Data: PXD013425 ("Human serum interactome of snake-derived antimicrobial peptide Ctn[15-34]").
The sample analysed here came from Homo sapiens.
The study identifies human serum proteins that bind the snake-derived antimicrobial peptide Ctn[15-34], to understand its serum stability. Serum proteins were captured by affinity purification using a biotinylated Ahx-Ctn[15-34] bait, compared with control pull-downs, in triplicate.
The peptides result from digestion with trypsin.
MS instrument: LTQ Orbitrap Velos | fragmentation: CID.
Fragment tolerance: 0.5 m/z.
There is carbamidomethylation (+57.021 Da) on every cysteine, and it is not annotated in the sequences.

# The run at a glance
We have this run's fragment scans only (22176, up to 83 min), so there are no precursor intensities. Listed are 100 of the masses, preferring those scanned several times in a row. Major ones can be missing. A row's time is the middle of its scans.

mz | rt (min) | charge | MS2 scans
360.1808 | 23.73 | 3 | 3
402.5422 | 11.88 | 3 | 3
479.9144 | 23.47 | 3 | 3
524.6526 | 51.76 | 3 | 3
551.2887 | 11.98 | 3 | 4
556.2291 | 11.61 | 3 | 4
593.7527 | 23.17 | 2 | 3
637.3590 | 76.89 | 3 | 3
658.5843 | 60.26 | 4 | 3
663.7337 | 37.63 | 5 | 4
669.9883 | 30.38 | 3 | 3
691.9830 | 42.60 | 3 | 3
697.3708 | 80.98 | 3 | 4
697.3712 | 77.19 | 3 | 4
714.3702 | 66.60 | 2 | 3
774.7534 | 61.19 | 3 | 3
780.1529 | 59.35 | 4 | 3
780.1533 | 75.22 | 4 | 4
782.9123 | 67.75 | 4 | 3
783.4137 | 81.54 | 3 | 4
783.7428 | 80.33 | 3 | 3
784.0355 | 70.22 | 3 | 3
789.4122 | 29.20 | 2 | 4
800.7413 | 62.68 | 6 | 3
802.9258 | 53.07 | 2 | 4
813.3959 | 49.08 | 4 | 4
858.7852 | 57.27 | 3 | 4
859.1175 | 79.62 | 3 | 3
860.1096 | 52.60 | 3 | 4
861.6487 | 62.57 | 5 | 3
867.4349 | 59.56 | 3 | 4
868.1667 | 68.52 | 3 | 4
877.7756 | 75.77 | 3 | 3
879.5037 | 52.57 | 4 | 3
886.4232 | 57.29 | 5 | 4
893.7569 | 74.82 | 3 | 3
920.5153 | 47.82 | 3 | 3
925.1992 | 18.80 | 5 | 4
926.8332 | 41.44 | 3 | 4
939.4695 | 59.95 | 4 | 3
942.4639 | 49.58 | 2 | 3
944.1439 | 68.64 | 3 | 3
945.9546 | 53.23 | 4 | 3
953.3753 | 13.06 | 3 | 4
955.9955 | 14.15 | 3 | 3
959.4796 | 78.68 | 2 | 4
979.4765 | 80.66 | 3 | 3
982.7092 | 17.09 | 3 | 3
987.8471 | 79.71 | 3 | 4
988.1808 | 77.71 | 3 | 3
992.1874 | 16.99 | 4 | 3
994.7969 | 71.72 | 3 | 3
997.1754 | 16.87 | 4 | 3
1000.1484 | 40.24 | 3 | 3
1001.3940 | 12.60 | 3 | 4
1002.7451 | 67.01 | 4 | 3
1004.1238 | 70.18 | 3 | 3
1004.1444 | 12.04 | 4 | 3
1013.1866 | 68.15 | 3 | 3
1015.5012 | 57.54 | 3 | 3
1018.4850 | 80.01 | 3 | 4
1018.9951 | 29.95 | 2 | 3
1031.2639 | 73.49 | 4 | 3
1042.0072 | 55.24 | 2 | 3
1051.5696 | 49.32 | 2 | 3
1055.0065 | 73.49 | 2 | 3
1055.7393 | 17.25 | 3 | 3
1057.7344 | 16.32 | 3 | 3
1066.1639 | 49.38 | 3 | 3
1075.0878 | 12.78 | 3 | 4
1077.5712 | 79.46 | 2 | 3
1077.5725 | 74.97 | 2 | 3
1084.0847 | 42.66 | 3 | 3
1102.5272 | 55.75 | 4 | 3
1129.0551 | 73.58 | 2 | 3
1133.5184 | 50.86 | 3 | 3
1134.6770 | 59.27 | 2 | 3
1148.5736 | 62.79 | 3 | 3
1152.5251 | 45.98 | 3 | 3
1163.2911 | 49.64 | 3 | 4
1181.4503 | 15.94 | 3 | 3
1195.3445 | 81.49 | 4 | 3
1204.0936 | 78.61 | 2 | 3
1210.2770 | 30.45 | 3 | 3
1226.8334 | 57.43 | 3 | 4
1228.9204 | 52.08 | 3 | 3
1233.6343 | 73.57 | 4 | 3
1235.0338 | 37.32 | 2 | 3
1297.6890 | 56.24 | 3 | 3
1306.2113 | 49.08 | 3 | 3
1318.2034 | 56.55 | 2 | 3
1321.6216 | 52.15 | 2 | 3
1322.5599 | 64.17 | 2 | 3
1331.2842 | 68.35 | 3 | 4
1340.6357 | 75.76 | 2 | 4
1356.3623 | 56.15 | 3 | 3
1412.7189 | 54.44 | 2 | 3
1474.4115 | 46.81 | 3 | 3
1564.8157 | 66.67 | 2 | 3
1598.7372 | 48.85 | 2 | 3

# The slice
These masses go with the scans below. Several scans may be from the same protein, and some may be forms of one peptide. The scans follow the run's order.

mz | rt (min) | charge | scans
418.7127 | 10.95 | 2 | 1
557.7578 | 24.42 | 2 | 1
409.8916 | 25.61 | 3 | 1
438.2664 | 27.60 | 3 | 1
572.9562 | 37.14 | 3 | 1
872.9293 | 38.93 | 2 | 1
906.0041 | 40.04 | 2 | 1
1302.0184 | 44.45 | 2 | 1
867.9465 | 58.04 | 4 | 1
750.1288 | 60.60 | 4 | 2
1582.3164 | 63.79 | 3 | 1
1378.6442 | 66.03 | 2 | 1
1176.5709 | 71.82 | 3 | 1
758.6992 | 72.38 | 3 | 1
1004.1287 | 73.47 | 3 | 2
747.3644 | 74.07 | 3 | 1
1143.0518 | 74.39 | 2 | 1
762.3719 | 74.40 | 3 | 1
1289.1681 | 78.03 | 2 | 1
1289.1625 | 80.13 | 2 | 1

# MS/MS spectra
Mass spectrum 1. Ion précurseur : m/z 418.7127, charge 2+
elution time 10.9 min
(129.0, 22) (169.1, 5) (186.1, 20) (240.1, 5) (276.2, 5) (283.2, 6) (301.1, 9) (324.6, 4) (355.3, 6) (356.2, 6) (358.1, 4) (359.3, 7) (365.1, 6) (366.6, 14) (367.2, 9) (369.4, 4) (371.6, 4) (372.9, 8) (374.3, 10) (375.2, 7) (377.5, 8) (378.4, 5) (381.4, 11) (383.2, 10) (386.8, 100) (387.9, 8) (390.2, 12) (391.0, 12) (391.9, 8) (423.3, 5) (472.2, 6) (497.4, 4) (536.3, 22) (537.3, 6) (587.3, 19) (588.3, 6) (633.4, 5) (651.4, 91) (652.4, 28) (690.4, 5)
Proposed peptide: GKDLM(ox)EK (firm)
From: Apolipoprotein A-II (APOA2, P02652)
Peak labels: 129.0 -> y1-18; 169.1 -> b2-17; 186.1 -> b2; 276.2 -> y2; 283.2 -> b3-18; 301.1 -> b3; 381.4 -> y6-18^2; 390.2 -> y6^2; 423.3 -> y3; 536.3 -> y4; 537.3 -> y4 13C; 633.4 -> y5-18; 651.4 -> y5; 652.4 -> y5 13C; 690.4 -> b6

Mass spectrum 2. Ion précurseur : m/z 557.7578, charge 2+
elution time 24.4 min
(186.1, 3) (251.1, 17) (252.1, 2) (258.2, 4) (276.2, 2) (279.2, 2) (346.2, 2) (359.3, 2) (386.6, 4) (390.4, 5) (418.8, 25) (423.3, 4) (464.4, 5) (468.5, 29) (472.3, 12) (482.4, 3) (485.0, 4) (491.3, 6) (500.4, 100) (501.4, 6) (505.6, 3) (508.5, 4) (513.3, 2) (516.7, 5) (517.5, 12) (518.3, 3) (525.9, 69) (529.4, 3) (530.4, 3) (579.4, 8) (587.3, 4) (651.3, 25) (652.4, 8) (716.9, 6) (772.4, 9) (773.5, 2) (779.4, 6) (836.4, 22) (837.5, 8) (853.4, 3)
Compared with scan 1, this peptide measures about 278.09 Da heavier. Shared peaks include scan 1's y2, y3, y5 and y6^2. Moved by the same mass: scan 1's b2 to 464.4 (b4 here), b3 to 579.4 (b5 here).
Proposed peptide: DYGKDLM(ox)EK (firm)
From: Apolipoprotein A-II (APOA2, P02652)
Peak labels: 251.1 -> a2; 258.2 -> y2-18; 276.2 -> y2; 279.2 -> b2; 390.4 -> y6^2; 418.8 -> y7^2; 423.3 -> y3; 464.4 -> b4; 500.4 -> y8^2; 579.4 -> b5; 651.3 -> y5; 652.4 -> y5 13C; 779.4 -> y6; 836.4 -> y7; 837.5 -> y7 13C

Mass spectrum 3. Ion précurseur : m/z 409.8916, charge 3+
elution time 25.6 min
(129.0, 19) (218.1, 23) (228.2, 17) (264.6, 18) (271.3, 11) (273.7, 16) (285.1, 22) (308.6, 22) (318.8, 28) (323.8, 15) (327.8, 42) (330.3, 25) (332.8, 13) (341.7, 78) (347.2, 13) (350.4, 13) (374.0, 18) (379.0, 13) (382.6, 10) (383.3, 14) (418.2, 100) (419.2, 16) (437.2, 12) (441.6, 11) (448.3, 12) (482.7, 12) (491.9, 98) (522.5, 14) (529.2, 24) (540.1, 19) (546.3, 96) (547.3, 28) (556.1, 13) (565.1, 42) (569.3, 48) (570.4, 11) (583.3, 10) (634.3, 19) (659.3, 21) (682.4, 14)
Proposed peptide: VKS(fo)PELQAEAK (good)
From: Apolipoprotein A-II (APOA2, P02652)
Peak labels: 218.1 -> y2; 228.2 -> b2; 273.7 -> y5^2; 285.1 -> b5^2; 330.3 -> y6^2; 332.8 -> b6-18^2; 341.7 -> b6^2; 347.2 -> y3; 418.2 -> y4; 419.2 -> y4 13C; 491.9 -> y9-18^2; 529.2 -> y5-17; 546.3 -> y5; 547.3 -> y5 13C; 565.1 -> y10^2; 569.3 -> b5; 570.4 -> b5 13C; 659.3 -> y6; 682.4 -> b6

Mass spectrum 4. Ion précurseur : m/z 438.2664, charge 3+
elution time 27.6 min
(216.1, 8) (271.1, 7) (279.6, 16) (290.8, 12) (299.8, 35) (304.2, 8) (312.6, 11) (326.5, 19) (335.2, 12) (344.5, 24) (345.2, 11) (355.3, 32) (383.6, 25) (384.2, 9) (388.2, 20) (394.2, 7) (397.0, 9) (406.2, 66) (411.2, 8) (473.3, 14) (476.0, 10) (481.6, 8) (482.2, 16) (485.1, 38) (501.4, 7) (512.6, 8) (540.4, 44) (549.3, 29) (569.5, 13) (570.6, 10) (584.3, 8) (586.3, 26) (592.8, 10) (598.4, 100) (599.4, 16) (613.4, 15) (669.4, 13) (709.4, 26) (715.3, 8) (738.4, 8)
Proposed peptide: SKEQLT(fo)PLIKK (good)
From: Apolipoprotein A-II (APOA2, P02652)
Peak labels: 216.1 -> b2; 299.8 -> y5^2; 345.2 -> b3; 355.3 -> y6-18^2; 388.2 -> y3; 473.3 -> b4; 485.1 -> y8^2; 501.4 -> y4; 540.4 -> y9-18^2; 549.3 -> y9^2; 584.3 -> b10^2; 586.3 -> b5; 598.4 -> y5; 599.4 -> y5 13C; 613.4 -> y10^2; 709.4 -> y6-18; 715.3 -> b6

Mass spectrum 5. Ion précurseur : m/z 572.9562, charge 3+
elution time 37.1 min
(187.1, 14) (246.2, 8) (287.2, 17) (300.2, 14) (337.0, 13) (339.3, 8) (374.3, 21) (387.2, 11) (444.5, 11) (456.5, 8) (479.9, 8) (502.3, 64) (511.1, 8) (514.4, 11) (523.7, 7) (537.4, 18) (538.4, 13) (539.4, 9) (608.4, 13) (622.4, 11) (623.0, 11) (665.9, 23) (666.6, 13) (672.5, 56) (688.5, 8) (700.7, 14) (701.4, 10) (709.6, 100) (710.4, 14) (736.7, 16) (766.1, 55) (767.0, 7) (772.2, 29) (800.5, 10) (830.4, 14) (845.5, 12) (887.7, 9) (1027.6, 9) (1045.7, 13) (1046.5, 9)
Proposed peptide: DALSSVQESQVAQQAR (firm)
From: Apolipoprotein C-III (APOC3, P02656)
Peak labels: 187.1 -> b2; 246.2 -> y2; 287.2 -> y5^2 or b6^2; 300.2 -> b3; 337.0 -> y6^2; 374.3 -> y3; 387.2 -> b4; 444.5 -> y8^2; 502.3 -> y4; 514.4 -> b10-18^2; 523.7 -> b10^2; 608.4 -> b12^2; 622.4 -> y11^2; 665.9 -> y12^2; 672.5 -> y6 or b13^2; 701.4 -> b7; 709.6 -> y13^2; 736.7 -> b14^2; 766.1 -> y14^2; 772.2 -> b15^2; 800.5 -> y7; 830.4 -> b8

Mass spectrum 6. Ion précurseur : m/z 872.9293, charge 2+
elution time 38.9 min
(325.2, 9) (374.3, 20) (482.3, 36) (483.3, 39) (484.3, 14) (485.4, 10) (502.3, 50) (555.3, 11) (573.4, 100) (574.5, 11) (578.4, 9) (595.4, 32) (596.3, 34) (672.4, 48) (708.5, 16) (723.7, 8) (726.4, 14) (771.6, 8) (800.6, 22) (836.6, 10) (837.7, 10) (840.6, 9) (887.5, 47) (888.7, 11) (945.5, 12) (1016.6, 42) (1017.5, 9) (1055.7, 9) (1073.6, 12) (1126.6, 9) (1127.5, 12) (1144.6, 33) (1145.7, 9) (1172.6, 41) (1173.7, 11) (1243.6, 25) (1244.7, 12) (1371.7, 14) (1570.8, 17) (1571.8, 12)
Proposed peptide: DALSS(fo)VQESQVAQQAR (speculative) or DALS(fo)SVQESQVAQQAR (speculative) or (fo)-DALSSVQESQVAQQAR (speculative)
From: Apolipoprotein C-III (APOC3, P02656)
Peak labels for the leading candidate: 374.3 -> y3; 502.3 -> y4 or b5; 573.4 -> y5; 574.5 -> y5 13C; 672.4 -> y6; 723.7 -> y13^2; 800.6 -> y7; 887.5 -> y8; 888.7 -> y8 13C; 945.5 -> b9; 1016.6 -> y9; 1017.5 -> y9 13C; 1073.6 -> b10; 1126.6 -> y10-18; 1127.5 -> y10-17; 1144.6 -> y10; 1145.7 -> y10 13C; 1172.6 -> b11; 1173.7 -> b11 13C; 1243.6 -> b12 or y11; 1371.7 -> b13; 1570.8 -> b15; 1571.8 -> b15 13C

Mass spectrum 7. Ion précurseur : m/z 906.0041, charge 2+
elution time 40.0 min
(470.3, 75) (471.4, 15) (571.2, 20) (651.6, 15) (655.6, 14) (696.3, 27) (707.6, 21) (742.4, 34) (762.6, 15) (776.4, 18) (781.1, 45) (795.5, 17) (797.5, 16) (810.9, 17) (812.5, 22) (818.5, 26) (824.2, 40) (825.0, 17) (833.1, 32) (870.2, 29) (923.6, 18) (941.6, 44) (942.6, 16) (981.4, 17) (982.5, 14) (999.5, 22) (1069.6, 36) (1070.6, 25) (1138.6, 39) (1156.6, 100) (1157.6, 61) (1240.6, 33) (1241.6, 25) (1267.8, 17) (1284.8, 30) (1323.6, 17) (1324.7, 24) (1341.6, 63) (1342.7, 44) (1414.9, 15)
Proposed peptide: SYFEKSKEQLTPLIK (firm)
From: Apolipoprotein A-II (APOA2, P02652)
Peak labels: 470.3 -> y4; 471.4 -> y4 13C; 571.2 -> y5; 707.6 -> y12^2; 742.4 -> b6; 776.4 -> b13^2; 781.1 -> y13^2; 795.5 -> y7-17; 812.5 -> y7; 833.1 -> b14^2; 923.6 -> y8-18; 941.6 -> y8; 942.6 -> y8 13C; 981.4 -> b8-18; 999.5 -> b8; 1069.6 -> y9; 1070.6 -> y9 13C; 1156.6 -> y10; 1157.6 -> y10 13C; 1240.6 -> b10; 1241.6 -> b10 13C; 1267.8 -> y11-17; 1284.8 -> y11; 1323.6 -> b11-18; 1324.7 -> b11-17; 1341.6 -> b11; 1342.7 -> b11 13C

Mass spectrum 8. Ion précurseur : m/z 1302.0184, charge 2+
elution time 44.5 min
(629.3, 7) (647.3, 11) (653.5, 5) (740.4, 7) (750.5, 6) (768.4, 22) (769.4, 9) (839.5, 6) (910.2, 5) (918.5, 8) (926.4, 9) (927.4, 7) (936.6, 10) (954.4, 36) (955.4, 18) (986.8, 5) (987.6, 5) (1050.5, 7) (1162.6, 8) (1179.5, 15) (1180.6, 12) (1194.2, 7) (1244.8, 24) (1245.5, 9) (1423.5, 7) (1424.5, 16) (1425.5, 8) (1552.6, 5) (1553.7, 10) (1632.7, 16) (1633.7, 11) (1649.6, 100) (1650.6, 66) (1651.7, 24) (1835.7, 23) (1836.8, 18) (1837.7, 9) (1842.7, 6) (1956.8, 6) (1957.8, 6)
Proposed peptide: DTWVEHWPEEDECQDEENQK (firm)
From: Complement C3 (C3, P01024)
Peak labels: 629.3 -> y5-18; 647.3 -> y5; 740.4 -> a6; 750.5 -> b6-18; 768.4 -> b6; 769.4 -> b6 13C; 918.5 -> y14^2; 926.4 -> a7; 936.6 -> b7-18; 954.4 -> b7; 955.4 -> b7 13C; 986.8 -> y15^2; 1050.5 -> y8; 1162.6 -> b9-18; 1179.5 -> y9; 1180.6 -> b9; 1194.2 -> y18^2; 1244.8 -> y19^2; 1423.5 -> y11; 1424.5 -> b11; 1425.5 -> b11 13C; 1552.6 -> y12; 1553.7 -> b12; 1632.7 -> y13-17; 1633.7 -> y13-17 13C; 1649.6 -> y13; 1650.6 -> y13 13C; 1835.7 -> y14; 1836.8 -> y14 13C; 1956.8 -> b15; 1957.8 -> b15 13C

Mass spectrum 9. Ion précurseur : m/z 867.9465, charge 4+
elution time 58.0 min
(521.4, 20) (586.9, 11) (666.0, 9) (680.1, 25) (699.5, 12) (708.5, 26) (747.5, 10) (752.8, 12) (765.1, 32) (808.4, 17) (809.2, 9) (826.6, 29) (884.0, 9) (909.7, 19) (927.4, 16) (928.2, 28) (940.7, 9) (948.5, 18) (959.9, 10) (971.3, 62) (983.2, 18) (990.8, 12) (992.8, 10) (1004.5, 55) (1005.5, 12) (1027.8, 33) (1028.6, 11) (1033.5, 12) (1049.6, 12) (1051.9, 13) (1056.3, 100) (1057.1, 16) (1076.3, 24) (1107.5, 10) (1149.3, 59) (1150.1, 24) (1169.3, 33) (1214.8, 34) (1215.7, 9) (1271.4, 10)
Proposed peptide: LEEKKHYLMWGLSSDFWGEKPNLSYIIGK (firm)
From: Complement C3 (C3, P01024)
Peak labels: 521.4 -> b8^2; 586.9 -> b9^2; 680.1 -> y6; 752.8 -> y13^2; 765.1 -> b6; 808.4 -> b13^2; 826.6 -> y14^2; 884.0 -> y15^2; 909.7 -> b15^2; 927.4 -> y16^2; 928.2 -> b7; 971.3 -> y17^2; 983.2 -> b16^2; 1004.5 -> y9; 1005.5 -> y9 13C; 1027.8 -> y18^2; 1056.3 -> y19^2; 1076.3 -> b17^2 or y27^3; 1149.3 -> y20^2; 1169.3 -> b19^2; 1214.8 -> y21^2; 1271.4 -> y22^2

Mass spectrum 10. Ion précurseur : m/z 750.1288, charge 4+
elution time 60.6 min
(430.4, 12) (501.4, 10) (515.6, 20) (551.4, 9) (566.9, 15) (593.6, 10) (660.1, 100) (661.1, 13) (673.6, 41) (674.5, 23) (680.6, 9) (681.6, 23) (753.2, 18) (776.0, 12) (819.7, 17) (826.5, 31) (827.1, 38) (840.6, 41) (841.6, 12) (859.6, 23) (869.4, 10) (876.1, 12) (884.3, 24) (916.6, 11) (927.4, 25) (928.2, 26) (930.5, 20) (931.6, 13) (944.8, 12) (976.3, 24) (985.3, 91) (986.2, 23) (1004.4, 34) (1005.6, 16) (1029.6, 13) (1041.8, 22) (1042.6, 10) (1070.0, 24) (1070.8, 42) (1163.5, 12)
Compared with scan 9, this peptide measures about 471.27 Da lighter. The peaks in common include that scan's y6, y9, y13^2, y14^2 and y15^2.
Proposed peptide: KHYLMWGLS(fo)SDFWGEKPNLSYIIGK (fair) or KHYLMWGLSS(fo)DFWGEKPNLSYIIGK (speculative)
From: Complement C3 (C3, P01024)
Peak labels for the leading candidate: 430.4 -> y4; 515.6 -> b8^2; 593.6 -> y5; 660.1 -> y12^2; 673.6 -> b5; 674.5 -> b5 13C; 680.6 -> y6; 753.2 -> y13^2; 776.0 -> y20^3; 819.7 -> y21^3; 826.5 -> y14^2; 840.6 -> b13^2; 859.6 -> b6; 869.4 -> b14^2; 884.3 -> y15^2; 916.6 -> b7; 976.3 -> y17-18^2; 985.3 -> y17^2; 1004.4 -> y9; 1005.6 -> y9 13C; 1029.6 -> b8; 1041.8 -> y18^2; 1070.0 -> y19^2; 1163.5 -> y20^2

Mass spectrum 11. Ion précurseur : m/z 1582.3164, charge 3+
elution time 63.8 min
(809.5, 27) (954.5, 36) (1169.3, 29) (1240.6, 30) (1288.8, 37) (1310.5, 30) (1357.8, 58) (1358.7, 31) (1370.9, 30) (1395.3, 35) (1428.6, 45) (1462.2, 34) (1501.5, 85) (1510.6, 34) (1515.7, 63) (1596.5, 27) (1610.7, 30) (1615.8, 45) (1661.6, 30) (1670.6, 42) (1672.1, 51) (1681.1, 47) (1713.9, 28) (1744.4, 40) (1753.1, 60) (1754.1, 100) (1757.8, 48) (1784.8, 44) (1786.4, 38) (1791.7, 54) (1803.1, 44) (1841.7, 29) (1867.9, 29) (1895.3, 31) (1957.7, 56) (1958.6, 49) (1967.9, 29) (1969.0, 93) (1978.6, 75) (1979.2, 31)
Proposed peptide: DTWVEHWPEEDECQDEENQKQCQDLGAFTESMVVFGCPN at M+1 (speculative) or DTWVEHWPEEDECQDEEN(deam)QKQCQDLGAFTESMVVFGCPN (speculative)
From: Complement C3 (C3, P01024), if the peptide is right
Peak labels for the leading candidate: 954.5 -> b7; 1169.3 -> b28^3; 1240.6 -> y11; 1501.5 -> b23^2; 1515.7 -> y14; 1596.5 -> y27^2; 1610.7 -> y15-18; 1713.9 -> b13; 1753.1 -> b28^2; 1803.1 -> b29^2; 1841.7 -> b14; 1867.9 -> b30^2; 1967.9 -> b32-18^2

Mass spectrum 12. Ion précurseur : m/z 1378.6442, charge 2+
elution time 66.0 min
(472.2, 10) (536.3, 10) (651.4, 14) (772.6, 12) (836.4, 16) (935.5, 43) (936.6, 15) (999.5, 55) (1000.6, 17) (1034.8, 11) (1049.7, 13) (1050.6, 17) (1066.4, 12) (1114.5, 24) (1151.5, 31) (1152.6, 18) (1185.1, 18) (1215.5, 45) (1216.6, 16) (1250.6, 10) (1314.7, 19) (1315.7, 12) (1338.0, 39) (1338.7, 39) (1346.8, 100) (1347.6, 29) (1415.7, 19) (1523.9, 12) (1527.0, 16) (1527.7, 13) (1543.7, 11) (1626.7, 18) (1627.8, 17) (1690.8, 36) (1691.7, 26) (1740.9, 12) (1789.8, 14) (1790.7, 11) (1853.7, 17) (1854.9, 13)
Proposed peptide: CVESLVSQYFQTVTDYGKDLM(ox)EK (firm)
From: Apolipoprotein A-II (APOA2, P02652)
Peak labels: 536.3 -> y4; 651.4 -> y5; 772.6 -> y13^2; 836.4 -> y7; 999.5 -> y8; 1000.6 -> y8 13C; 1034.8 -> y17^2; 1066.4 -> b9; 1114.5 -> y9; 1215.5 -> y10; 1216.6 -> y10 13C; 1314.7 -> y11; 1315.7 -> y11 13C; 1415.7 -> y12; 1543.7 -> y13; 1690.8 -> y14; 1691.7 -> y14 13C; 1853.7 -> y15

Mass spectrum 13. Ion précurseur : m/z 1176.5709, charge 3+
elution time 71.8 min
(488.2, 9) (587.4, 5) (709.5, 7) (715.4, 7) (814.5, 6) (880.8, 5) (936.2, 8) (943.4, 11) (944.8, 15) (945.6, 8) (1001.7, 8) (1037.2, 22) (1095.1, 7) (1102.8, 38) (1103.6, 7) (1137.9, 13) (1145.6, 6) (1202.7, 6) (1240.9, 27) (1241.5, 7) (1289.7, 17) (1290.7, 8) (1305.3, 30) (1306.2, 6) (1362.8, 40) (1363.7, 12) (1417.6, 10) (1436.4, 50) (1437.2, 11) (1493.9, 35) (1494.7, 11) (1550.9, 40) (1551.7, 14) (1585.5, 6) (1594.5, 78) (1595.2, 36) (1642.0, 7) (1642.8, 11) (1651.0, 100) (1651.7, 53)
Proposed peptide: VQLSNDFDEYIMAIEQTIKSGSDEVQVGQQR (firm)
From: Complement C3 (C3, P01024)
Peak labels: 488.2 -> y4; 587.4 -> y5; 709.5 -> y13^2; 715.4 -> y6; 814.5 -> y7; 880.8 -> y16^2; 936.2 -> y17-18^2; 943.4 -> y8; 944.8 -> y17^2; 1001.7 -> y18^2; 1037.2 -> y19^2; 1102.8 -> y20^2; 1137.9 -> y30-18^3 or y30-17^3; 1145.6 -> y10; 1202.7 -> y11; 1240.9 -> y22^2; 1289.7 -> y12; 1290.7 -> y12 13C; 1305.3 -> y23^2; 1362.8 -> y24^2; 1417.6 -> y13; 1436.4 -> y25^2; 1493.9 -> y26^2; 1550.9 -> y27^2; 1594.5 -> y28^2; 1642.0 -> y29-18^2; 1651.0 -> y29^2

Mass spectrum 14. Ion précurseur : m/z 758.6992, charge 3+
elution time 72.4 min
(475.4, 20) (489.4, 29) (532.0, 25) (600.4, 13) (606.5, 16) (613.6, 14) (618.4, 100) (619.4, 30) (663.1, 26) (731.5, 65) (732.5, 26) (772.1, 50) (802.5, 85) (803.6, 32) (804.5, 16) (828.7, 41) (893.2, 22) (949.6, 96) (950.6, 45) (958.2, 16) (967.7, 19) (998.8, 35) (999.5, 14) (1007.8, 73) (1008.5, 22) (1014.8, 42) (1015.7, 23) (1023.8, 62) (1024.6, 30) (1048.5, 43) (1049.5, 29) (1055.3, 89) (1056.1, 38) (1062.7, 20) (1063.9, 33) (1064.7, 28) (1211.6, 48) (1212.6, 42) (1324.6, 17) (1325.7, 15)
Compared with scan 13, the neutral mass is about 1253.62 Da lighter. Moved by the same mass, divided by the ion's charge: scan 13's y22^2 to 613.6 (y10^2 here), y28^2 to 967.7 (y16^2 here), y29^2 to 1023.8 (y17^2 here).
Proposed peptide: VQLSN(deam)DFDEYIM(ox)AIEQTIK (fair) or VQ(deam)LSNDFDEYIM(ox)AIEQTIK (speculative)
From: Complement C3 (C3, P01024)
Peak labels for the leading candidate: 475.4 -> y8^2; 489.4 -> y4; 532.0 -> y9^2; 600.4 -> y5-18; 613.6 -> y10^2; 618.4 -> y5; 619.4 -> y5 13C; 731.5 -> y6; 732.5 -> y6 13C; 802.5 -> y7; 803.6 -> y7 13C; 828.7 -> b14^2; 949.6 -> y8; 950.6 -> y8 13C; 967.7 -> y16^2; 1007.8 -> b17^2; 1023.8 -> y17^2; 1062.7 -> y9

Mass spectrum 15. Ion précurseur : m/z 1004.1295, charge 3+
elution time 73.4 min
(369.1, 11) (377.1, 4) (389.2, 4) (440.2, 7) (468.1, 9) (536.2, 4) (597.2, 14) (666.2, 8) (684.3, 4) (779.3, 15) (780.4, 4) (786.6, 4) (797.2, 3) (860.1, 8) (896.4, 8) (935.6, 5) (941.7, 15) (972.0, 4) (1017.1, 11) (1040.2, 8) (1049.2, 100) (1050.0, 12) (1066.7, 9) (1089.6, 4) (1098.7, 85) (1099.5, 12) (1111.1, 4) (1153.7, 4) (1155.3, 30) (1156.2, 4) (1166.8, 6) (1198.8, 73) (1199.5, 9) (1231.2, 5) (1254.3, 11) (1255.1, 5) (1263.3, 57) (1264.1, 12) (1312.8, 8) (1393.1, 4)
Proposed peptide: EPCVESLVSQYFQTVT(fo)DYGKDLM(ox)EK (tentative) or EPCVESLVSQYFQT(fo)VTDYGKDLM(ox)EK (tentative)
From: Apolipoprotein A-II (APOA2, P02652), if the peptide is right
Peak labels for the leading candidate: 369.1 -> b3-18; 468.1 -> b4-18; 536.2 -> y4; 597.2 -> b5-18; 684.3 -> b6-18; 779.3 -> y6; 780.4 -> y6 13C; 786.6 -> y13^2; 860.1 -> y14^2; 896.4 -> b8-18; 941.7 -> y15^2; 1040.2 -> y17-18^2; 1049.2 -> y17^2; 1089.6 -> y18-18^2; 1098.7 -> y18^2; 1155.3 -> y19^2; 1198.8 -> y20^2; 1254.3 -> y21-18^2; 1263.3 -> y21^2; 1312.8 -> y22^2; 1393.1 -> y23^2

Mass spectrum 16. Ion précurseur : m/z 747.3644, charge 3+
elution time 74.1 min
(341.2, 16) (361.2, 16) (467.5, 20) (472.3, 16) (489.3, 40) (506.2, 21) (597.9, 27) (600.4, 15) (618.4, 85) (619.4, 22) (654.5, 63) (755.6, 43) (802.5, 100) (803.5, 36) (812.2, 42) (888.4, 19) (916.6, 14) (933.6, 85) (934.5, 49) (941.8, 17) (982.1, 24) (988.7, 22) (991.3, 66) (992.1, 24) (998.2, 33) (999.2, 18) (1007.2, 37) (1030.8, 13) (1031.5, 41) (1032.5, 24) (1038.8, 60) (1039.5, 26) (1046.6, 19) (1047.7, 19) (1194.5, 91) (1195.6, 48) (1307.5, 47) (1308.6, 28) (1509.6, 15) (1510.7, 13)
Proposed peptide: VQLSN(-nh3)DFDEYIMAIEQTIK (tentative) or VQ(-nh3)LSNDFDEYIMAIEQTIK (speculative)
From: Complement C3 (C3, P01024), if the peptide is right
Peak labels for the leading candidate: 341.2 -> b3; 361.2 -> y3; 467.5 -> y8^2; 472.3 -> y4-17; 489.3 -> y4; 597.9 -> b10^2; 600.4 -> y5-18; 618.4 -> y5; 619.4 -> y5 13C; 654.5 -> b11^2; 755.6 -> b13^2; 802.5 -> y7; 803.5 -> y7 13C; 812.2 -> b14^2; 916.6 -> y8-17; 933.6 -> y8; 934.5 -> y8 13C; 982.1 -> b17-18^2; 991.3 -> b17^2; 1007.2 -> y17^2; 1031.5 -> b9; 1032.5 -> b9 13C; 1038.8 -> b18-18^2; 1046.6 -> y9; 1194.5 -> b10; 1195.6 -> b10 13C; 1307.5 -> b11; 1308.6 -> b11 13C; 1509.6 -> b13; 1510.7 -> b13 13C

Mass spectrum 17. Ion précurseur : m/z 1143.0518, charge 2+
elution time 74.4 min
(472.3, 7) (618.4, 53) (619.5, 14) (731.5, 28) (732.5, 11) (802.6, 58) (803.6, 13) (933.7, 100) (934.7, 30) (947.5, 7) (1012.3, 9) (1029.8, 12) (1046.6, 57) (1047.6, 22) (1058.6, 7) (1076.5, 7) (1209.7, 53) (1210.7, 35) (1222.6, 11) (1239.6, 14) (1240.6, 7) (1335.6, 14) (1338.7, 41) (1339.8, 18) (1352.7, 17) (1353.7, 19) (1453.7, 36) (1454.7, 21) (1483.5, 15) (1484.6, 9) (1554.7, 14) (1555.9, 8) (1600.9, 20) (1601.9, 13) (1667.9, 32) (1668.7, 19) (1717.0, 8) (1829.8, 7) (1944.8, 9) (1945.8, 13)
Proposed peptide: VQLS(fo)NDFDEYIMAIEQTIK (good)
From: Complement C3 (C3, P01024)
Peak labels: 472.3 -> y4-17; 618.4 -> y5; 619.5 -> y5 13C; 731.5 -> y6; 732.5 -> y6 13C; 802.6 -> y7; 803.6 -> y7 13C; 933.7 -> y8; 934.7 -> y8 13C; 947.5 -> b8; 1029.8 -> y17^2; 1046.6 -> y9; 1047.6 -> y9 13C; 1058.6 -> b9-18; 1076.5 -> b9; 1209.7 -> y10; 1210.7 -> y10 13C; 1222.6 -> b10-17; 1239.6 -> b10; 1240.6 -> b10 13C; 1335.6 -> b11-17; 1338.7 -> y11; 1339.8 -> y11 13C; 1352.7 -> b11; 1453.7 -> y12; 1454.7 -> y12 13C; 1554.7 -> b13; 1555.9 -> b13 13C; 1600.9 -> y13; 1601.9 -> y13 13C; 1667.9 -> b14; 1668.7 -> b14 13C; 1829.8 -> y15; 1944.8 -> y16; 1945.8 -> y16 13C

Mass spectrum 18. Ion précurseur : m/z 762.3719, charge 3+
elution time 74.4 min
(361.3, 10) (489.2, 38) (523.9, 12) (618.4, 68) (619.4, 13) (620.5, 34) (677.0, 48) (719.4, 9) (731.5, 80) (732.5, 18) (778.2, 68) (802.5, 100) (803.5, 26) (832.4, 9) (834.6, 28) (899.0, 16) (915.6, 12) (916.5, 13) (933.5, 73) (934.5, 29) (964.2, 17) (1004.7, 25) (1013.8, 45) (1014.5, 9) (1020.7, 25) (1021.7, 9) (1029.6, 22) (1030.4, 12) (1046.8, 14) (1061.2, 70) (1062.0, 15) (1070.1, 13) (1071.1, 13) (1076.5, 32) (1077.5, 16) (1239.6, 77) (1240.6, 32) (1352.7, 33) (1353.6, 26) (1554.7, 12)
The same neutral mass as scan 17, at another charge and at about the same time. The peaks in common include scan 17's b9, b10, b11, b13, y5, y6, y7 and y8.
Proposed peptide: VQLS(fo)NDFDEYIMAIEQTIK (fair) or (fo)-VQLSNDFDEYIMAIEQTIK (speculative)
From: Complement C3 (C3, P01024), if the peptide is right
Peak labels for the leading candidate: 361.3 -> y3; 489.2 -> y4; 523.9 -> y9^2; 618.4 -> y5; 619.4 -> y5 13C; 620.5 -> b10^2; 677.0 -> b11^2; 731.5 -> y6; 732.5 -> y6 13C; 778.2 -> b13^2; 802.5 -> y7; 803.5 -> y7 13C; 832.4 -> b7; 834.6 -> b14^2; 899.0 -> b15^2; 915.6 -> y15^2; 916.5 -> y8-17; 933.5 -> y8; 934.5 -> y8 13C; 964.2 -> y16-18^2; 1004.7 -> b17-18^2; 1013.8 -> b17^2; 1020.7 -> y17-18^2; 1029.6 -> y17^2 or y9-17; 1061.2 -> b18-18^2; 1070.1 -> b18^2; 1076.5 -> b9; 1077.5 -> b9 13C; 1239.6 -> b10; 1240.6 -> b10 13C; 1352.7 -> b11; 1353.6 -> b11 13C; 1554.7 -> b13

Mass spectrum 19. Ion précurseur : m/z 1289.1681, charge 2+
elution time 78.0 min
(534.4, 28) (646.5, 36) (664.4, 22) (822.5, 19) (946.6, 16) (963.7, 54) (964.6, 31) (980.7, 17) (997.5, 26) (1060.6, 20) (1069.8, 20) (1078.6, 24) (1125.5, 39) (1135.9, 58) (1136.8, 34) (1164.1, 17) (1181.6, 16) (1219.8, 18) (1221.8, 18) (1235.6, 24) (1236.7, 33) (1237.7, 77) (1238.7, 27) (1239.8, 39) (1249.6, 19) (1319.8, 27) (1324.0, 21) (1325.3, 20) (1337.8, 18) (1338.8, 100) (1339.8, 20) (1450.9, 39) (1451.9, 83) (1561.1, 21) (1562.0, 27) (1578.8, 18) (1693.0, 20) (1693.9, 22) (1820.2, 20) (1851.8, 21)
Proposed peptide: FKTYELTLKDVQNILMYWDR at M+1 (tentative)
From: Hydrocephalus-inducing protein homolog (HYDIN, Q4G0P3), if the peptide is right
Peak labels: 1221.8 -> b10-18; 1238.7 -> y9; 1239.8 -> b10; 1319.8 -> y10-18; 1337.8 -> y10; 1338.8 -> b11; 1339.8 -> b11 13C; 1693.9 -> y13

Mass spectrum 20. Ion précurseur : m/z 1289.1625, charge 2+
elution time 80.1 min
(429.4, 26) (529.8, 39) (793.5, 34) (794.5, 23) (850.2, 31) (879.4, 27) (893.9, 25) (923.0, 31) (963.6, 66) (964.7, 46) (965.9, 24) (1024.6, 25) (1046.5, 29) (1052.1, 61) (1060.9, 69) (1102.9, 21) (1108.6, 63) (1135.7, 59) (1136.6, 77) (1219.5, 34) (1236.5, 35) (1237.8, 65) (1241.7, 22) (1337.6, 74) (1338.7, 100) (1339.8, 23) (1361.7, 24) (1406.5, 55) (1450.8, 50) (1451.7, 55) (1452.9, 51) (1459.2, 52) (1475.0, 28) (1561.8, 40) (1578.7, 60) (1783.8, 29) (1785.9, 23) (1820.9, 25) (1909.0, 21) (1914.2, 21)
Proposed peptide: FKTYELTLKDVQNILMYWDR at M+1 (tentative)
From: Hydrocephalus-inducing protein homolog (HYDIN, Q4G0P3), if the peptide is right
Peak labels: 1337.6 -> y10; 1338.7 -> b11; 1339.8 -> b11 13C

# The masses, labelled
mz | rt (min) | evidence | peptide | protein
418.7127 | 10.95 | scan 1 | GKDLM(ox)EK | APOA2
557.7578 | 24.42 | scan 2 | DYGKDLM(ox)EK | APOA2
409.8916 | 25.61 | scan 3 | VKS(fo)PELQAEAK | APOA2
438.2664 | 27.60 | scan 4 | SKEQLT(fo)PLIKK | APOA2
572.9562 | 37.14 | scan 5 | DALSSVQESQVAQQAR | APOC3
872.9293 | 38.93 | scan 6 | DALSS(fo)VQESQVAQQAR (site uncertain) | APOC3
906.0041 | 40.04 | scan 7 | SYFEKSKEQLTPLIK | APOA2
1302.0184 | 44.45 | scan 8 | DTWVEHWPEEDECQDEENQK | C3
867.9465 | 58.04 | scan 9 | LEEKKHYLMWGLSSDFWGEKPNLSYIIGK | C3
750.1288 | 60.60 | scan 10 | KHYLMWGLS(fo)SDFWGEKPNLSYIIGK (site uncertain) | C3
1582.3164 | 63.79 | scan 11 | DTWVEHWPEEDECQDEENQKQCQDLGAFTESMVVFGCPN at M+1 (only a guess) | C3, if the peptide is right
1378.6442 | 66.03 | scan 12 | CVESLVSQYFQTVTDYGKDLM(ox)EK | APOA2
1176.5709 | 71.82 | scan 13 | VQLSNDFDEYIMAIEQTIKSGSDEVQVGQQR | C3
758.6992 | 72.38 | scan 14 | VQLSN(deam)DFDEYIM(ox)AIEQTIK (site uncertain) | C3
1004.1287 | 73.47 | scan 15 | EPCVESLVSQYFQTVT(fo)DYGKDLM(ox)EK (only a guess) | APOA2, if the peptide is right
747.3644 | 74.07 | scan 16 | VQLSN(-nh3)DFDEYIMAIEQTIK (uncertain) | C3, if the peptide is right
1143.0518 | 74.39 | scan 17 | VQLS(fo)NDFDEYIMAIEQTIK | C3
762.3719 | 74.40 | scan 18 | VQLS(fo)NDFDEYIMAIEQTIK (uncertain) | C3, if the peptide is right
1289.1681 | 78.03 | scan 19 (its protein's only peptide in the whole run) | FKTYELTLKDVQNILMYWDR at M+1 (uncertain) | HYDIN, if the peptide is right (rests on one peptide)
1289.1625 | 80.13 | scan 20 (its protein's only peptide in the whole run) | FKTYELTLKDVQNILMYWDR at M+1 (uncertain) | HYDIN, if the peptide is right (rests on one peptide)

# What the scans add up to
- Scans 1, 2, 3, 4, 7 and 12: 6 peptides of Apolipoprotein A-II (APOA2, P02652). These scans cover residues 29-78 of its 100 residues. Scan 15 may belong here too.
- Scans 8, 9, 10, 13, 14 and 17: 5 peptides of Complement C3 (C3, P01024). These scans cover residues 1552-1582 and 1596-1644 of its 1663 residues. Scans 11, 16 and 18 may belong here too.